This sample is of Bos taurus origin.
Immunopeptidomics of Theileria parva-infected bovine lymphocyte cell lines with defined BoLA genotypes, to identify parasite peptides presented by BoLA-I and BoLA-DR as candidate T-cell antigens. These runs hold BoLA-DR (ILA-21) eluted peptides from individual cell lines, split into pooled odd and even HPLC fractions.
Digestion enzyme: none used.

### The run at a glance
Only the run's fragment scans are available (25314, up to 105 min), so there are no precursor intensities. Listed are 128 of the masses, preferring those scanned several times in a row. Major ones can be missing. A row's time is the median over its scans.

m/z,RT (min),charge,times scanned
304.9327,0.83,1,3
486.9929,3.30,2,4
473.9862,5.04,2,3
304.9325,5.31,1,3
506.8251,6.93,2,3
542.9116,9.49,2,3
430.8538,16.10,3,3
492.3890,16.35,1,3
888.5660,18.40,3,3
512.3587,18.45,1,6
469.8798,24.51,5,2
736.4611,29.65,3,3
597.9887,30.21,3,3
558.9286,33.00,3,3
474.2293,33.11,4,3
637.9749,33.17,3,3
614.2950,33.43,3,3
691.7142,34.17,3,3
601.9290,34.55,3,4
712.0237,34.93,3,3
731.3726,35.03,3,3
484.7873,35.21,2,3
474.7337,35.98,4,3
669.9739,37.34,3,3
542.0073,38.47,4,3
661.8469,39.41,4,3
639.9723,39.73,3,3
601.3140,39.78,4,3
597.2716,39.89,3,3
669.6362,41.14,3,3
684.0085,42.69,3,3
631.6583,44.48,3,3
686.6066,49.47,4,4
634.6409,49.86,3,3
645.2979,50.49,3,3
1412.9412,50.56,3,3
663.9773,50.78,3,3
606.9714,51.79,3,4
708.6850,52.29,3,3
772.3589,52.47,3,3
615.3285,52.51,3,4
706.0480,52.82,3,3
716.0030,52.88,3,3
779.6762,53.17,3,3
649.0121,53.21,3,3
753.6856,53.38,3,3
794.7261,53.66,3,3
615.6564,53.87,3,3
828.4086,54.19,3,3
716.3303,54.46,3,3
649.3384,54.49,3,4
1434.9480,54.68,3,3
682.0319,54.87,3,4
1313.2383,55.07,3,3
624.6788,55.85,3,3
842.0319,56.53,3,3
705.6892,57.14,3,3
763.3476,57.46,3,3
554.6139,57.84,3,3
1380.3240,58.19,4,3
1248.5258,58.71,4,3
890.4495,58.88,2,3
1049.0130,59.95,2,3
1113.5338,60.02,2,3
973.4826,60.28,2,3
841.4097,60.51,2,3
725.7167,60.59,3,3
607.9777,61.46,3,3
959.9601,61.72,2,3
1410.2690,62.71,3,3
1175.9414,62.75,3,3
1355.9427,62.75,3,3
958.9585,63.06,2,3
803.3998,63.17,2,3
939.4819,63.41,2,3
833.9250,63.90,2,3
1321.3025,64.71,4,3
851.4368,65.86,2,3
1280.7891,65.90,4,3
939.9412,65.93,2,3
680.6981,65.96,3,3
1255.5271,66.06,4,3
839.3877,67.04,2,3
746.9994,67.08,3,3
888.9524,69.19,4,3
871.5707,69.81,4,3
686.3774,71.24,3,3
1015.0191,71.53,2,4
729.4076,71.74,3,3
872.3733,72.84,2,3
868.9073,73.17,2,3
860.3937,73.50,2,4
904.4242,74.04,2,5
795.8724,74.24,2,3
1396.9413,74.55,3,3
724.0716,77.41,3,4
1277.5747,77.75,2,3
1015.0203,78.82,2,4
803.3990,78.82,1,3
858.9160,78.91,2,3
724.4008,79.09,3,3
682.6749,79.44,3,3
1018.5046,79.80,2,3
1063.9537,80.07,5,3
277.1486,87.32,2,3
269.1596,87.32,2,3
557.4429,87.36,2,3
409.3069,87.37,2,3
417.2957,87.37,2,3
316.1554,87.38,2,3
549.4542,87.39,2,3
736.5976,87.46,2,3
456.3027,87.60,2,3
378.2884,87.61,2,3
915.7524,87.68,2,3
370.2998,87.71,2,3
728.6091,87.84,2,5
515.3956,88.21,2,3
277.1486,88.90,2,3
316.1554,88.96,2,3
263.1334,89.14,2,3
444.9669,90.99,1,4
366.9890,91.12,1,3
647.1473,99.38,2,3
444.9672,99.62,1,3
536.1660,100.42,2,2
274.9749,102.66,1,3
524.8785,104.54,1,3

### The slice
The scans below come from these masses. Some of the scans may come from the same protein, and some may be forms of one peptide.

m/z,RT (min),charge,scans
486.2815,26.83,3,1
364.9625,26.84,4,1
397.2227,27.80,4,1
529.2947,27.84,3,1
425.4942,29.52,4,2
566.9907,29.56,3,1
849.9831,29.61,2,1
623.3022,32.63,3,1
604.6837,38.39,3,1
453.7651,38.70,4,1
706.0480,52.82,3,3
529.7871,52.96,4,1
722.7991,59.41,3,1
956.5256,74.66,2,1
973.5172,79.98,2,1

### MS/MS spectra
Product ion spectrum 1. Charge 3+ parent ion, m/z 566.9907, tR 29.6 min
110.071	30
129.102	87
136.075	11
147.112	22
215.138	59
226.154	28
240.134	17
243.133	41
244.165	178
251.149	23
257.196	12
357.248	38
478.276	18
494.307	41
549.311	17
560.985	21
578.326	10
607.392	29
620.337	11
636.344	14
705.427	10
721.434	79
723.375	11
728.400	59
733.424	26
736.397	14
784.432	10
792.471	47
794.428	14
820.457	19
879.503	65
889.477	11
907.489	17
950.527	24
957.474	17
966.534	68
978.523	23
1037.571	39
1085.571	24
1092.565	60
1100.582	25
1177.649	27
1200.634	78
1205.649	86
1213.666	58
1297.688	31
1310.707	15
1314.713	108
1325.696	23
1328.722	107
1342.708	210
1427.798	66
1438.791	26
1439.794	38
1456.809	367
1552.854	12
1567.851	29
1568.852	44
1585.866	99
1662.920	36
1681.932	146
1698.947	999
Assignment: LEKKYASSANLHLPK
Assignment confidence: high, 99%
From: Alpha-1-antiproteinase (SERPINA1, P34955)
Peak labels: 147.112 = y1, 244.165 = y2, 357.248 = y3, 494.307 = y4, 607.392 = y5, 721.434 = y6, 792.471 = y7, 879.503 = y8, 966.534 = y9, 1037.571 = y10, 1200.634 = y11, 1328.722 = y12, 1585.866 = y14, 243.133 = b2, 733.424 = b6, 820.457 = b7, 907.489 = b8, 978.523 = b9, 1092.565 = b10, 1205.649 = b11, 1342.708 = b12, 728.400 = b13²⁺, 1552.854 = b14, 129.102 = y1-H2O, 226.154 = y2-H2O, 1310.707 = y12-H2O, 1439.794 = y13-NH3, 1567.851 = y14-H2O, 1568.852 = y14-NH3, 784.432 = y14-H2O²⁺, 889.477 = b8-H2O, 215.138 = a2, 705.427 = a6, 950.527 = a9, 1177.649 = a11, 1314.713 = a12, 560.985 = precursor-H2O³⁺, 1698.947 = precursor, 251.149 = int LH, 257.196 = int KK, 478.276 = int NLHL, 110.071 = imm H, 136.075 = imm Y

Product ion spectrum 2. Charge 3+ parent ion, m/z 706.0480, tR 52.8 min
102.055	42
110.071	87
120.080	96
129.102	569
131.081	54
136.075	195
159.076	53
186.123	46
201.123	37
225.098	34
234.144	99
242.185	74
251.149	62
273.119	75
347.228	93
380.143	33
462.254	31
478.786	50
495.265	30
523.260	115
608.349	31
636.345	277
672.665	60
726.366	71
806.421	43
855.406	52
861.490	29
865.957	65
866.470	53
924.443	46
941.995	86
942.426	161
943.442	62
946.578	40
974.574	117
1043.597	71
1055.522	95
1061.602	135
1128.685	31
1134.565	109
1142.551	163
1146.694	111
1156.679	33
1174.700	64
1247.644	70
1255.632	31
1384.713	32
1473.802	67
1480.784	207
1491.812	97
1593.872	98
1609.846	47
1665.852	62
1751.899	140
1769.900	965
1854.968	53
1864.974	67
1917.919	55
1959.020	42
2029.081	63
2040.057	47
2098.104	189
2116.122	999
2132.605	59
Assignment: SANLHLPKLSISETYDLKS
Assignment confidence: high, 99%
From: Alpha-1-antiproteinase (SERPINA1, P34955)
Peak labels: 234.144 = y2, 347.228 = y3, 462.254 = y4, 726.366 = y6, 855.406 = y7, 1055.522 = y9, 1142.551 = y10, 1255.632 = y11, 1480.784 = y13, 1593.872 = y14, 2029.081 = y18, 159.076 = b2, 273.119 = b3, 523.260 = b5, 636.345 = b6, 861.490 = b8, 974.574 = b9, 1061.602 = b10, 1174.700 = b11, 1491.812 = b14, 1769.900 = b16, 941.995 = b17²⁺, 478.786 = b9-H2O²⁺, 1043.597 = b10-H2O, 1156.679 = b11-H2O, 1473.802 = b14-H2O, 1751.899 = b16-H2O, 1864.974 = b17-H2O, 131.081 = a2, 495.265 = a5, 608.349 = a6, 946.578 = a9, 1146.694 = a11, 2116.122 = precursor, 201.123 = int LS, 242.185 = int KL, 251.149 = int LH, 380.143 = int TYD, 102.055 = imm E, 110.071 = imm H, 136.075 = imm Y

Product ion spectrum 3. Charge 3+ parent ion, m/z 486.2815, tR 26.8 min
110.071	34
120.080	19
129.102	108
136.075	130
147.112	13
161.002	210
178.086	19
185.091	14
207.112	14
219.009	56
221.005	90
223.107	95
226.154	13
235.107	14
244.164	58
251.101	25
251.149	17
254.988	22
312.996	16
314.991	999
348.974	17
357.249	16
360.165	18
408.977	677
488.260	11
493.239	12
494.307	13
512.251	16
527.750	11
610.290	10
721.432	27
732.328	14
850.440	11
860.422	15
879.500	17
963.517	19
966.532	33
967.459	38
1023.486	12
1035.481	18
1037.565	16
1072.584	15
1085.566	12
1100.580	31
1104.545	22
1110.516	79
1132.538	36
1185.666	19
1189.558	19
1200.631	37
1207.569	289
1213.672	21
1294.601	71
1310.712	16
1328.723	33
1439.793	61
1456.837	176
Against scan 1, the neutral mass is about 242.13 Da lighter. Recurring here: scan 1's y3, y4, y6, y8, y9, y10, y11 and y12. Moved by the same mass: scan 1's b10 to 850.440 (b8 here), b11 to 963.517 (b9 here), b12 to 1100.580 (b10 here), b14 to 1310.712 (b12 here).
Assignment: KKYASSANLHLPK
Assignment confidence: high, 99%
From: Alpha-1-antiproteinase (SERPINA1, P34955)
Peak labels: 147.112 = y1, 244.164 = y2, 357.249 = y3, 494.307 = y4, 721.432 = y6, 879.500 = y8, 966.532 = y9, 1037.565 = y10, 1200.631 = y11, 1328.723 = y12, 129.102 = b2²⁺, 850.440 = b8, 963.517 = b9, 1100.580 = b10, 1213.672 = b11, 1310.712 = b12, 226.154 = y2-H2O, 1072.584 = a10, 1185.666 = a11, 110.071 = imm H, 136.075 = imm Y
Likely co-fragmented peptide: YSPSYKEDKHFG (3+), giving 223.107 = y2, 251.101 = b2, 360.165 = y3, 488.260 = y4, 732.328 = y6, 860.422 = y7, 1023.486 = y8, 1110.516 = y9, 1207.569 = y10, 1294.601 = y11

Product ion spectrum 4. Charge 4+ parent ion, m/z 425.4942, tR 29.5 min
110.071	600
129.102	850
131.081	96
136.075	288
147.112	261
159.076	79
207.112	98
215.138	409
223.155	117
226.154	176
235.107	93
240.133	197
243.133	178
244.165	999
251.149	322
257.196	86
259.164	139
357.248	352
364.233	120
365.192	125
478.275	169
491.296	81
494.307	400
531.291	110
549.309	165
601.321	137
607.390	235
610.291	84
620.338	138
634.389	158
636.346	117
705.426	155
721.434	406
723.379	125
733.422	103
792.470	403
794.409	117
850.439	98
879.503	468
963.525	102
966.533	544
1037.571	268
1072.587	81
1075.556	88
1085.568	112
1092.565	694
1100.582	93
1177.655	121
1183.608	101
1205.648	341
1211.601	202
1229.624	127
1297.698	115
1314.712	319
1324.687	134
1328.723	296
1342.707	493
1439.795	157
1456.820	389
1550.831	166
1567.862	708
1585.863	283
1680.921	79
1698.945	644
The same neutral mass as scan 1, at another charge and at about the same time. Recurring here: that scan's y5, y6, y7, y8, y9, y10, y12 and y14.
Assignment: LEKKYASSANLHLPK
Assignment confidence: high, 99%
From: Alpha-1-antiproteinase (SERPINA1, P34955)
Peak labels: 147.112 = y1, 244.165 = y2, 357.248 = y3, 494.307 = y4, 607.390 = y5, 721.434 = y6, 792.470 = y7, 879.503 = y8, 966.533 = y9, 1037.571 = y10, 1328.723 = y12, 1456.820 = y13, 1585.863 = y14, 243.133 = b2, 733.422 = b6, 1092.565 = b10, 1205.648 = b11, 1342.707 = b12, 129.102 = y1-H2O, 226.154 = y2-H2O, 1183.608 = y11-NH3, 1439.795 = y13-NH3, 1567.862 = y14-H2O, 1324.687 = b12-H2O, 215.138 = a2, 705.426 = a6, 1177.655 = a11, 1314.712 = a12, 1698.945 = precursor, 131.081 = int AS-CO, 159.076 = int AS, 207.112 = int YA-CO, 223.155 = int LH-CO, 235.107 = int YA, 251.149 = int LH, 257.196 = int KK, 364.233 = int LHL, 365.192 = int NLH, 478.275 = int NLHL, 491.296 = int KKYA, 110.071 = imm H, 136.075 = imm Y

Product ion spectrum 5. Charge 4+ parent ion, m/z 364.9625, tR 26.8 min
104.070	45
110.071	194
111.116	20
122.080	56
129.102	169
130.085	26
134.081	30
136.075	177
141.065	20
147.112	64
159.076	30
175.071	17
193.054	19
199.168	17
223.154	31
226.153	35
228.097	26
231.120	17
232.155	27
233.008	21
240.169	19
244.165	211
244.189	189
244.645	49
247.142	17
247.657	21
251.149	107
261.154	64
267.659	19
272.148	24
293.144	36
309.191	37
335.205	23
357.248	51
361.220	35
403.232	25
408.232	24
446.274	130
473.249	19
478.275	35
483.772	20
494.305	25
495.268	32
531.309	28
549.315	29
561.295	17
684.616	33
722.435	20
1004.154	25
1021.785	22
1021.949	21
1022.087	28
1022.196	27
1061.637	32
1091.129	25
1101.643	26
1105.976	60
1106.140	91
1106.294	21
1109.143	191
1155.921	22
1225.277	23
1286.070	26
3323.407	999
Same neutral mass as scan 3, at another charge and at about the same time. Recurring here: scan 3's b2²⁺, y1, y2, y3 and y4.
Assignment: KKYASSANLHLPK
Assignment confidence: high, 99%
From: Alpha-1-antiproteinase (SERPINA1, P34955)
Peak labels: 147.112 = y1, 244.165 = y2, 357.248 = y3, 494.305 = y4, 247.657 = y4²⁺, 361.220 = y6²⁺, 483.772 = y9²⁺, 129.102 = b2²⁺, 130.085 = y1-NH3, 226.153 = y2-H2O, 240.169 = b2-NH3, 403.232 = b3-NH3, 561.295 = b5-NH3, 478.275 = int NLHL, 110.071 = imm H, 136.075 = imm Y

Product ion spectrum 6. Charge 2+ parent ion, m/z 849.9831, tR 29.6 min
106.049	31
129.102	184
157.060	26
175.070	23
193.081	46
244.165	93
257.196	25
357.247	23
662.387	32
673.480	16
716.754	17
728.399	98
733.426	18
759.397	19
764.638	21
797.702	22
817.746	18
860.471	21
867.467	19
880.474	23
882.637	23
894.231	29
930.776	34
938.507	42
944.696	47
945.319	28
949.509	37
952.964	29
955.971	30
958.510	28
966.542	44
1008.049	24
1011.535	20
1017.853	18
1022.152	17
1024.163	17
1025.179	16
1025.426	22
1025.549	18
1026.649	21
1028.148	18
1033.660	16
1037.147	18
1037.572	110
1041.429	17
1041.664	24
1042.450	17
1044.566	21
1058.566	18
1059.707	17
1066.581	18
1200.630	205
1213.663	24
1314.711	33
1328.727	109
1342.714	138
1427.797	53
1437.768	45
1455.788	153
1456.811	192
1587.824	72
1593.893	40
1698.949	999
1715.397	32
Same neutral mass as scan 1, at another charge and at about the same time. Shared peaks include that scan's b12, b13²⁺, y2, y3, y9, y10, y11 and y12.
Assignment: LEKKYASSANLHLPK
Assignment confidence: high, 99%
From: Alpha-1-antiproteinase (SERPINA1, P34955)
Peak labels: 244.165 = y2, 357.247 = y3, 966.542 = y9, 1037.572 = y10, 1200.630 = y11, 1328.727 = y12, 1456.811 = y13, 662.387 = b5, 733.426 = b6, 1342.714 = b12, 1455.788 = b13, 728.399 = b13²⁺, 129.102 = y1-H2O, 949.509 = y9-NH3, 1437.768 = b13-H2O, 1314.711 = a12, 1427.797 = a13, 1698.949 = precursor

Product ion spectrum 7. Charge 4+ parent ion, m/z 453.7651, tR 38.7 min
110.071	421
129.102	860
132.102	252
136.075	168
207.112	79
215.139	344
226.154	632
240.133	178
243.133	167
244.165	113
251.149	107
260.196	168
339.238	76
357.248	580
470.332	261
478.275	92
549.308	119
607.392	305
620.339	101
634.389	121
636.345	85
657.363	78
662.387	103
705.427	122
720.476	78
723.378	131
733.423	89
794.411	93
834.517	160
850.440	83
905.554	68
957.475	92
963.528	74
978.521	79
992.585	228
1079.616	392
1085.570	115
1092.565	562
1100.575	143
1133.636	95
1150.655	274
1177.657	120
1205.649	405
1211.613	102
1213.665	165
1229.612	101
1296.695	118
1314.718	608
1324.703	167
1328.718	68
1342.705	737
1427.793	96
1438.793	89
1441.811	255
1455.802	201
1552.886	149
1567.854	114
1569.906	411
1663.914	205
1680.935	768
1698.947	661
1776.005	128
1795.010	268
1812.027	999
Relative to scan 6, the neutral mass is about 113.08 Da heavier. The peaks in common include that scan's b5, b6, b12 and b13. Shifted by that mass: that scan's y2 to 357.248 (y3 here), y3 to 470.332 (y4 here), y9 to 1079.616 (y10 here), y10 to 1150.655 (y11 here), y12 to 1441.811 (y13 here).
Assignment: LEKKYASSANLHLPKL
Assignment confidence: high, 99%
From: Alpha-1-antiproteinase (SERPINA1, P34955)
Peak labels: 132.102 = y1, 260.196 = y2, 357.248 = y3, 470.332 = y4, 607.392 = y5, 720.476 = y6, 834.517 = y7, 905.554 = y8, 992.585 = y9, 1079.616 = y10, 1150.655 = y11, 657.363 = y12²⁺, 1441.811 = y13, 1569.906 = y14, 1698.947 = y15, 243.133 = b2, 662.387 = b5, 733.423 = b6, 978.521 = b9, 1092.565 = b10, 1205.649 = b11, 1342.705 = b12, 1455.802 = b13, 1680.935 = b15, 339.238 = y3-H2O, 1133.636 = y11-NH3, 1296.695 = y12-NH3, 1552.886 = y14-NH3, 1324.703 = b12-H2O, 1663.914 = b15-NH3, 215.139 = a2, 634.389 = a5, 705.427 = a6, 1177.657 = a11, 1314.718 = a12, 1427.793 = a13, 1812.027 = precursor, 226.154 = int PK, 251.149 = int LH, 478.275 = int NLHL, 110.071 = imm H, 136.075 = imm Y

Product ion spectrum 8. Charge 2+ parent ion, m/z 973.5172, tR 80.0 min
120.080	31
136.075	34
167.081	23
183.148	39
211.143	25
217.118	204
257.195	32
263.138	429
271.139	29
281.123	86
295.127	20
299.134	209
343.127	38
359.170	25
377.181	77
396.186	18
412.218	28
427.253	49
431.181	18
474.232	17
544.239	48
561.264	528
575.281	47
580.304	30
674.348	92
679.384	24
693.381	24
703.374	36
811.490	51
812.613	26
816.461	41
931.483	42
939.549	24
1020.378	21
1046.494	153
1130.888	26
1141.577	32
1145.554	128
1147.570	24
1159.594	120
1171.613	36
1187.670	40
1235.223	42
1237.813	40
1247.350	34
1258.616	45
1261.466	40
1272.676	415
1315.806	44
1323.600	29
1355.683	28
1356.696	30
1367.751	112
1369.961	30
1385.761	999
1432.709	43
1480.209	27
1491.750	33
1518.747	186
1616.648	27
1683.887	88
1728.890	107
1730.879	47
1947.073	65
Assignment: TPTFQKLDDLLLPSNPF
Assignment confidence: high, 99%
From: Zinc finger FYVE domain-containing protein 16 (ZFYVE16, E1BEG4)
Peak labels: 263.138 = y2, 377.181 = y3, 561.264 = y5, 674.348 = y6, 575.281 = b5, 703.374 = b6, 816.461 = b7, 931.483 = b8, 1159.594 = b10, 580.304 = b10²⁺, 1272.676 = b11, 1385.761 = b12, 693.381 = b12²⁺, 1683.887 = b15, 359.170 = y3-H2O, 544.239 = y5-NH3, 1730.879 = y15-NH3, 1141.577 = b10-H2O, 1367.751 = b12-H2O, 183.148 = int LP-CO, 211.143 = int LP, 281.123 = int PSN-H2O, 299.134 = int PSN, 396.186 = int PSNP, 412.218 = int LPSN, 474.232 = int PTFQ, 120.080 = imm F
Likely co-fragmented peptide: RDDFLGQVDVPLYPLPT (2+), giving 217.118 = y2, 427.253 = y4, 1145.554 = b10, 1355.683 = b12, 1518.747 = b13, 1728.890 = b15

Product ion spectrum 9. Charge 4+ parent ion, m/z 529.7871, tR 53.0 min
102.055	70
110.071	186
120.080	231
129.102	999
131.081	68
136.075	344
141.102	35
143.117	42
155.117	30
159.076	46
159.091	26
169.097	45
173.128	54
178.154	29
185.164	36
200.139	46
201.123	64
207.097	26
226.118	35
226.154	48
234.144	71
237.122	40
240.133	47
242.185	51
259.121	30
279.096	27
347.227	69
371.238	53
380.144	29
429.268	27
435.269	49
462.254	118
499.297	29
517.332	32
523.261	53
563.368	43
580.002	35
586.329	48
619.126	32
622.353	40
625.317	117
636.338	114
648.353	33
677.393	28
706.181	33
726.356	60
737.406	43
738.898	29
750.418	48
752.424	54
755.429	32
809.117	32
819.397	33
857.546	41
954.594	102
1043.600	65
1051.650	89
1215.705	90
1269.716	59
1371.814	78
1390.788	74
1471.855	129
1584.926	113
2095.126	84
The same neutral mass as scan 2, at another charge and at about the same time. The peaks in common include scan 2's b2, b5, b6, y2, y3 and y4.
Assignment: SANLHLPKLSISETYDLKS
Assignment confidence: fairly high, 90%
From: Alpha-1-antiproteinase (SERPINA1, P34955)
Peak labels: 234.144 = y2, 347.227 = y3, 462.254 = y4, 625.317 = y5, 159.076 = b2, 523.261 = b5, 636.338 = b6, 1043.600 = b10-H2O, 737.406 = b14-H2O²⁺, 131.081 = a2, 380.144 = int TYD, 102.055 = imm E, 110.071 = imm H, 136.075 = imm Y

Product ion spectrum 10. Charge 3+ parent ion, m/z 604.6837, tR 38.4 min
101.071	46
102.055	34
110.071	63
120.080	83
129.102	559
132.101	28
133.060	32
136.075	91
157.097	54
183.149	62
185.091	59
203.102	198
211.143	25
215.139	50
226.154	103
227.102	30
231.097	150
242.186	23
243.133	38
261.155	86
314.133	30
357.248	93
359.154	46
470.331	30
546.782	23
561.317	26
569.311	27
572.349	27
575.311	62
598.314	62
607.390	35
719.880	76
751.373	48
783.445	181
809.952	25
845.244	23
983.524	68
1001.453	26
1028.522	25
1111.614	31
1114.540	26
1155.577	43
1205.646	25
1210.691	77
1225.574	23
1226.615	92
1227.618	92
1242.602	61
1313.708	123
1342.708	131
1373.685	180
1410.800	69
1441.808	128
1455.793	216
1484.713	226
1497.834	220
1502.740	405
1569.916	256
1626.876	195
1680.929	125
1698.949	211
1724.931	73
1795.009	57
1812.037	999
The same neutral mass as scan 7, at another charge and at about the same time. Shared peaks include that scan's b15, y1, y3, y4, y5, y13, y14 and y15.
Assignment: LEKKYASSANLHLPKL
Assignment confidence: high, 99%
From: Alpha-1-antiproteinase (SERPINA1, P34955)
Peak labels: 132.101 = y1, 357.248 = y3, 470.331 = y4, 607.390 = y5, 1313.708 = y12, 1441.808 = y13, 1569.916 = y14, 1698.949 = y15, 243.133 = b2, 546.782 = b10²⁺, 1205.646 = b11, 1342.708 = b12, 1455.793 = b13, 1680.929 = b15, 242.186 = y2-H2O, 719.880 = b13-NH3²⁺, 215.139 = a2, 1812.037 = precursor, 102.055 = imm E, 110.071 = imm H, 136.075 = imm Y

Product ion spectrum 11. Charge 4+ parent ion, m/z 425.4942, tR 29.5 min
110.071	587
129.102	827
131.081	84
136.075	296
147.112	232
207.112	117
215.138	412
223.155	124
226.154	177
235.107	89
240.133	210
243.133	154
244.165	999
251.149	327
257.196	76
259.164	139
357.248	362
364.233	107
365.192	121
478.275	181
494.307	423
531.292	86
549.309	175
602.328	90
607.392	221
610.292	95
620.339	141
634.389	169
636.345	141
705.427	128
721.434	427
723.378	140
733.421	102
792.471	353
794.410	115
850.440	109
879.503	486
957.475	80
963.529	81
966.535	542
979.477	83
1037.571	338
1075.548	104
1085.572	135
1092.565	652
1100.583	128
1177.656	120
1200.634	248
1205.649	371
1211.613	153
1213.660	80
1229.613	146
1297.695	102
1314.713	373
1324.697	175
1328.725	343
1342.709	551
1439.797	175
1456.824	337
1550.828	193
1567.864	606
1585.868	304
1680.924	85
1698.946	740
The same precursor as scan 4 and at about the same time. Shared peaks include scan 4's y6, y7, y8, y9, y10, y12, y13 and y14.
Assignment: LEKKYASSANLHLPK
Assignment confidence: high, 99%
From: Alpha-1-antiproteinase (SERPINA1, P34955)
Peak labels: 147.112 = y1, 244.165 = y2, 357.248 = y3, 494.307 = y4, 607.392 = y5, 721.434 = y6, 792.471 = y7, 879.503 = y8, 966.535 = y9, 1037.571 = y10, 1200.634 = y11, 1328.725 = y12, 1456.824 = y13, 1585.868 = y14, 243.133 = b2, 733.421 = b6, 1092.565 = b10, 1205.649 = b11, 1342.709 = b12, 129.102 = y1-H2O, 226.154 = y2-H2O, 1439.797 = y13-NH3, 1567.864 = y14-H2O, 1075.548 = b10-NH3, 1324.697 = b12-H2O, 215.138 = a2, 705.427 = a6, 1177.656 = a11, 1314.713 = a12, 1698.946 = precursor, 207.112 = int YA-CO, 223.155 = int LH-CO, 235.107 = int YA, 251.149 = int LH, 257.196 = int KK, 364.233 = int LHL, 365.192 = int NLH, 478.275 = int NLHL, 110.071 = imm H, 136.075 = imm Y

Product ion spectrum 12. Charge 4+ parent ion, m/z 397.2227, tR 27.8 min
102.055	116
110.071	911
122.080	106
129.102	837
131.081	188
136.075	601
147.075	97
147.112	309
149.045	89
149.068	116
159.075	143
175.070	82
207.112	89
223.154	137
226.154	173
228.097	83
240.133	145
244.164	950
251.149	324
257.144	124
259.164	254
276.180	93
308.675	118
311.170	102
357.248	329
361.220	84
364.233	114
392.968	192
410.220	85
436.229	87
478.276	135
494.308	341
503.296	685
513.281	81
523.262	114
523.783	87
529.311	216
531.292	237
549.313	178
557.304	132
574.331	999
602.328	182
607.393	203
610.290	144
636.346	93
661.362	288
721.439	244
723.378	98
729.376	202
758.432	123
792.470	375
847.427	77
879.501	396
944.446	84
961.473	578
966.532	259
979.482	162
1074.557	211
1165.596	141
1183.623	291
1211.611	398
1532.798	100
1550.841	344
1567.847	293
Against scan 4, this peptide measures about 113.09 Da lighter. The peaks in common include scan 4's y2, y3, y4, y5, y6, y7, y8 and y9. Moved by the same mass: scan 4's b10 to 979.482 (b9 here).
Assignment: EKKYASSANLHLPK
Assignment confidence: high, 99%
From: Alpha-1-antiproteinase (SERPINA1, P34955)
Peak labels: 147.112 = y1, 244.164 = y2, 357.248 = y3, 494.308 = y4, 607.393 = y5, 721.439 = y6, 361.220 = y6²⁺, 792.470 = y7, 879.501 = y8, 966.532 = y9, 979.482 = b9, 129.102 = y1-H2O, 226.154 = y2-H2O, 240.133 = b2-H2O, 531.292 = b4-H2O, 602.328 = b5-H2O, 847.427 = b8-H2O, 961.473 = b9-H2O, 1074.557 = b10-H2O, 1211.611 = b11-H2O, 102.055 = a1, 392.968 = precursor-NH3⁴⁺, 131.081 = int AS-CO, 147.075 = int SS-CO, 159.075 = int AS, 175.070 = int SS, 223.154 = int LH-CO, 251.149 = int LH, 364.233 = int LHL, 436.229 = int ANLH, 478.276 = int NLHL, 110.071 = imm H, 136.075 = imm Y

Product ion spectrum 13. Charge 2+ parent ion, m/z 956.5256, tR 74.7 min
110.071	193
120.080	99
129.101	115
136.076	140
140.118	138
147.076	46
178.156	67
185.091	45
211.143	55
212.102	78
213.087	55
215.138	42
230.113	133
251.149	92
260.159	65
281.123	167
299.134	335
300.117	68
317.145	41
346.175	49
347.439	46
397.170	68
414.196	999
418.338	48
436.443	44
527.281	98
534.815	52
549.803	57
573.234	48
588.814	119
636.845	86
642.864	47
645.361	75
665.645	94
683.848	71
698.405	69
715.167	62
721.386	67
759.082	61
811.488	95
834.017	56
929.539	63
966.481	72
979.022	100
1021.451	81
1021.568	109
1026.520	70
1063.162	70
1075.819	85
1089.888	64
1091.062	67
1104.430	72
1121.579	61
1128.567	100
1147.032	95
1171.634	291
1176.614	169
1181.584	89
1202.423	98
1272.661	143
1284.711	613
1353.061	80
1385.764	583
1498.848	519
Assignment: ITPTFQKLDDLLLPSNP
Assignment confidence: fairly high, 90%
From: Zinc finger FYVE domain-containing protein 16 (ZFYVE16, E1BEG4)
Peak labels: 230.113 = y2, 317.145 = y3, 414.196 = y4, 527.281 = y5, 215.138 = b2, 929.539 = b8, 636.845 = b11²⁺, 1385.764 = b12, 1498.848 = b13, 212.102 = y2-H2O, 213.087 = y2-NH3, 299.134 = y3-H2O, 300.117 = y3-NH3, 397.170 = y4-NH3, 966.481 = y9-NH3, 185.091 = int PS, 211.143 = int LP, 346.175 = int PTF, 120.080 = imm F

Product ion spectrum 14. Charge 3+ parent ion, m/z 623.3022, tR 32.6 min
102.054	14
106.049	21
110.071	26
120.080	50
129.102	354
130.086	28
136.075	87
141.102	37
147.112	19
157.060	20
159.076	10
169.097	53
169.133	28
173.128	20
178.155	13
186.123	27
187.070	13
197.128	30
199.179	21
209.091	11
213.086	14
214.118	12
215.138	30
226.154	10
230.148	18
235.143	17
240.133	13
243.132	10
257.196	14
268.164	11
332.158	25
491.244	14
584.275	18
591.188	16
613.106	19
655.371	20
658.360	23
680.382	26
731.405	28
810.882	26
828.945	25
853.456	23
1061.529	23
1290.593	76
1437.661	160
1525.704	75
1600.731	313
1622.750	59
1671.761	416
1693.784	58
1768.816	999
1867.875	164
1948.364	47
Assignment: VPAYFNDSQRQATKDAG
Assignment confidence: fairly high, 90%
From: Heat shock cognate 71 kDa protein (HSPA8, P19120) (or a close relative)
Peak labels: 491.244 = y5, 1061.529 = y10, 1290.593 = y12, 1437.661 = y13, 1600.731 = y14, 1671.761 = y15, 1768.816 = y16, 197.128 = b2, 268.164 = b3, 169.133 = a2, 1867.875 = precursor, 141.102 = int PA-CO, 159.076 = int DA-CO, 169.097 = int PA, 187.070 = int DA, 230.148 = int TK, 332.158 = int PAY, 120.080 = imm F, 136.075 = imm Y

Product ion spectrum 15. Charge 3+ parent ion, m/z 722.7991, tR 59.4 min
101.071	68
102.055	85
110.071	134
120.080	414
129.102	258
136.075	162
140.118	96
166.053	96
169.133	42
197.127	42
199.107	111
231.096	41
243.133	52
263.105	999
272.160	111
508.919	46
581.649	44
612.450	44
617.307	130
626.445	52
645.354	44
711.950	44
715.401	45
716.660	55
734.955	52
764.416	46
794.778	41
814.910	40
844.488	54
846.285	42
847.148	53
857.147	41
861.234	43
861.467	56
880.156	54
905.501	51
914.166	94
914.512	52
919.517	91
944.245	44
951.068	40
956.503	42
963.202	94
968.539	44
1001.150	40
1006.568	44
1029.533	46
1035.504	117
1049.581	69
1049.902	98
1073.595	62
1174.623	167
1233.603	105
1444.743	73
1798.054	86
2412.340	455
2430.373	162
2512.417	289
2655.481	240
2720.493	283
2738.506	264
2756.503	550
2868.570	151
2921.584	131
Assignment: no peptide assigned

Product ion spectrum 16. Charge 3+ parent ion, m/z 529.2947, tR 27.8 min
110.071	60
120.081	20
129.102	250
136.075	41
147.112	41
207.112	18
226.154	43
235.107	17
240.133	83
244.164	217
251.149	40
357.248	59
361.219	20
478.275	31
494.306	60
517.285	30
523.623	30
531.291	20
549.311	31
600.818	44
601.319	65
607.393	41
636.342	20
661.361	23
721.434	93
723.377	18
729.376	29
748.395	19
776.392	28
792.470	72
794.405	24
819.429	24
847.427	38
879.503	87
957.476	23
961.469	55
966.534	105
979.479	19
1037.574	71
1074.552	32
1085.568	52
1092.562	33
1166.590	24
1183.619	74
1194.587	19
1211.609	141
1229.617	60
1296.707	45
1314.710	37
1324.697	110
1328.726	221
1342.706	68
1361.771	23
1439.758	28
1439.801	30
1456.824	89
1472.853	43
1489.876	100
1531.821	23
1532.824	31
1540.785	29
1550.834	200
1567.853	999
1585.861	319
The same neutral mass as scan 12, in a different charge state and at about the same time. Shared peaks include that scan's y3, y4, y5, y6, y6²⁺, y7, y8 and y9.
Assignment: EKKYASSANLHLPK
Assignment confidence: high, 99%
From: Alpha-1-antiproteinase (SERPINA1, P34955)
Peak labels: 147.112 = y1, 244.164 = y2, 357.248 = y3, 494.306 = y4, 607.393 = y5, 721.434 = y6, 361.219 = y6²⁺, 792.470 = y7, 879.503 = y8, 966.534 = y9, 1037.574 = y10, 600.818 = y11²⁺, 1328.726 = y12, 1456.824 = y13, 794.405 = b7, 979.479 = b9, 1092.562 = b10, 1229.617 = b11, 1342.706 = b12, 1439.758 = b13, 129.102 = y1-H2O, 226.154 = y2-H2O, 1439.801 = y13-NH3, 240.133 = b2-H2O, 531.291 = b4-H2O, 776.392 = b7-H2O, 847.427 = b8-H2O, 961.469 = b9-H2O, 1074.552 = b10-H2O, 1211.609 = b11-H2O, 1324.697 = b12-H2O, 1314.710 = a12, 523.623 = precursor-NH3³⁺, 1585.861 = precursor, 207.112 = int YA-CO, 235.107 = int YA, 251.149 = int LH, 478.275 = int NLHL, 110.071 = imm H, 136.075 = imm Y, 601.319 = y11²⁺ 13C

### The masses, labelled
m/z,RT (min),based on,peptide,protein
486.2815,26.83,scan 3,KKYASSANLHLPK,SERPINA1
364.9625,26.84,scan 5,KKYASSANLHLPK,SERPINA1
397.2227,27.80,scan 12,EKKYASSANLHLPK,SERPINA1
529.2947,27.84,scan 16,EKKYASSANLHLPK,SERPINA1
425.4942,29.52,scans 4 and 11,LEKKYASSANLHLPK,SERPINA1
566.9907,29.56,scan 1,LEKKYASSANLHLPK,SERPINA1
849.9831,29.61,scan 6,LEKKYASSANLHLPK,SERPINA1
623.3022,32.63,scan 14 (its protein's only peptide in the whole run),VPAYFNDSQRQATKDAG,HSPA8 (or a close relative) (rests on one peptide)
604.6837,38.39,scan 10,LEKKYASSANLHLPKL,SERPINA1
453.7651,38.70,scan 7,LEKKYASSANLHLPKL,SERPINA1
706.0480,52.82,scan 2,SANLHLPKLSISETYDLKS,SERPINA1
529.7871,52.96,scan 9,SANLHLPKLSISETYDLKS,SERPINA1
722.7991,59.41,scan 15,not assigned,-
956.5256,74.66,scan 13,ITPTFQKLDDLLLPSNP,ZFYVE16
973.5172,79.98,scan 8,TPTFQKLDDLLLPSNPF,ZFYVE16

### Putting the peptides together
- Scans 1, 2, 3, 4, 5, 6, 7, 9, 10, 11, 12 and 16: 5 peptides of Alpha-1-antiproteinase (SERPINA1, P34955). These scans cover residues 298-323 of its 416 residues.
- Scans 8 and 13: 2 peptides of Zinc finger FYVE domain-containing protein 16 (ZFYVE16, E1BEG4). These scans cover residues 1160-1177 of its 1546 residues.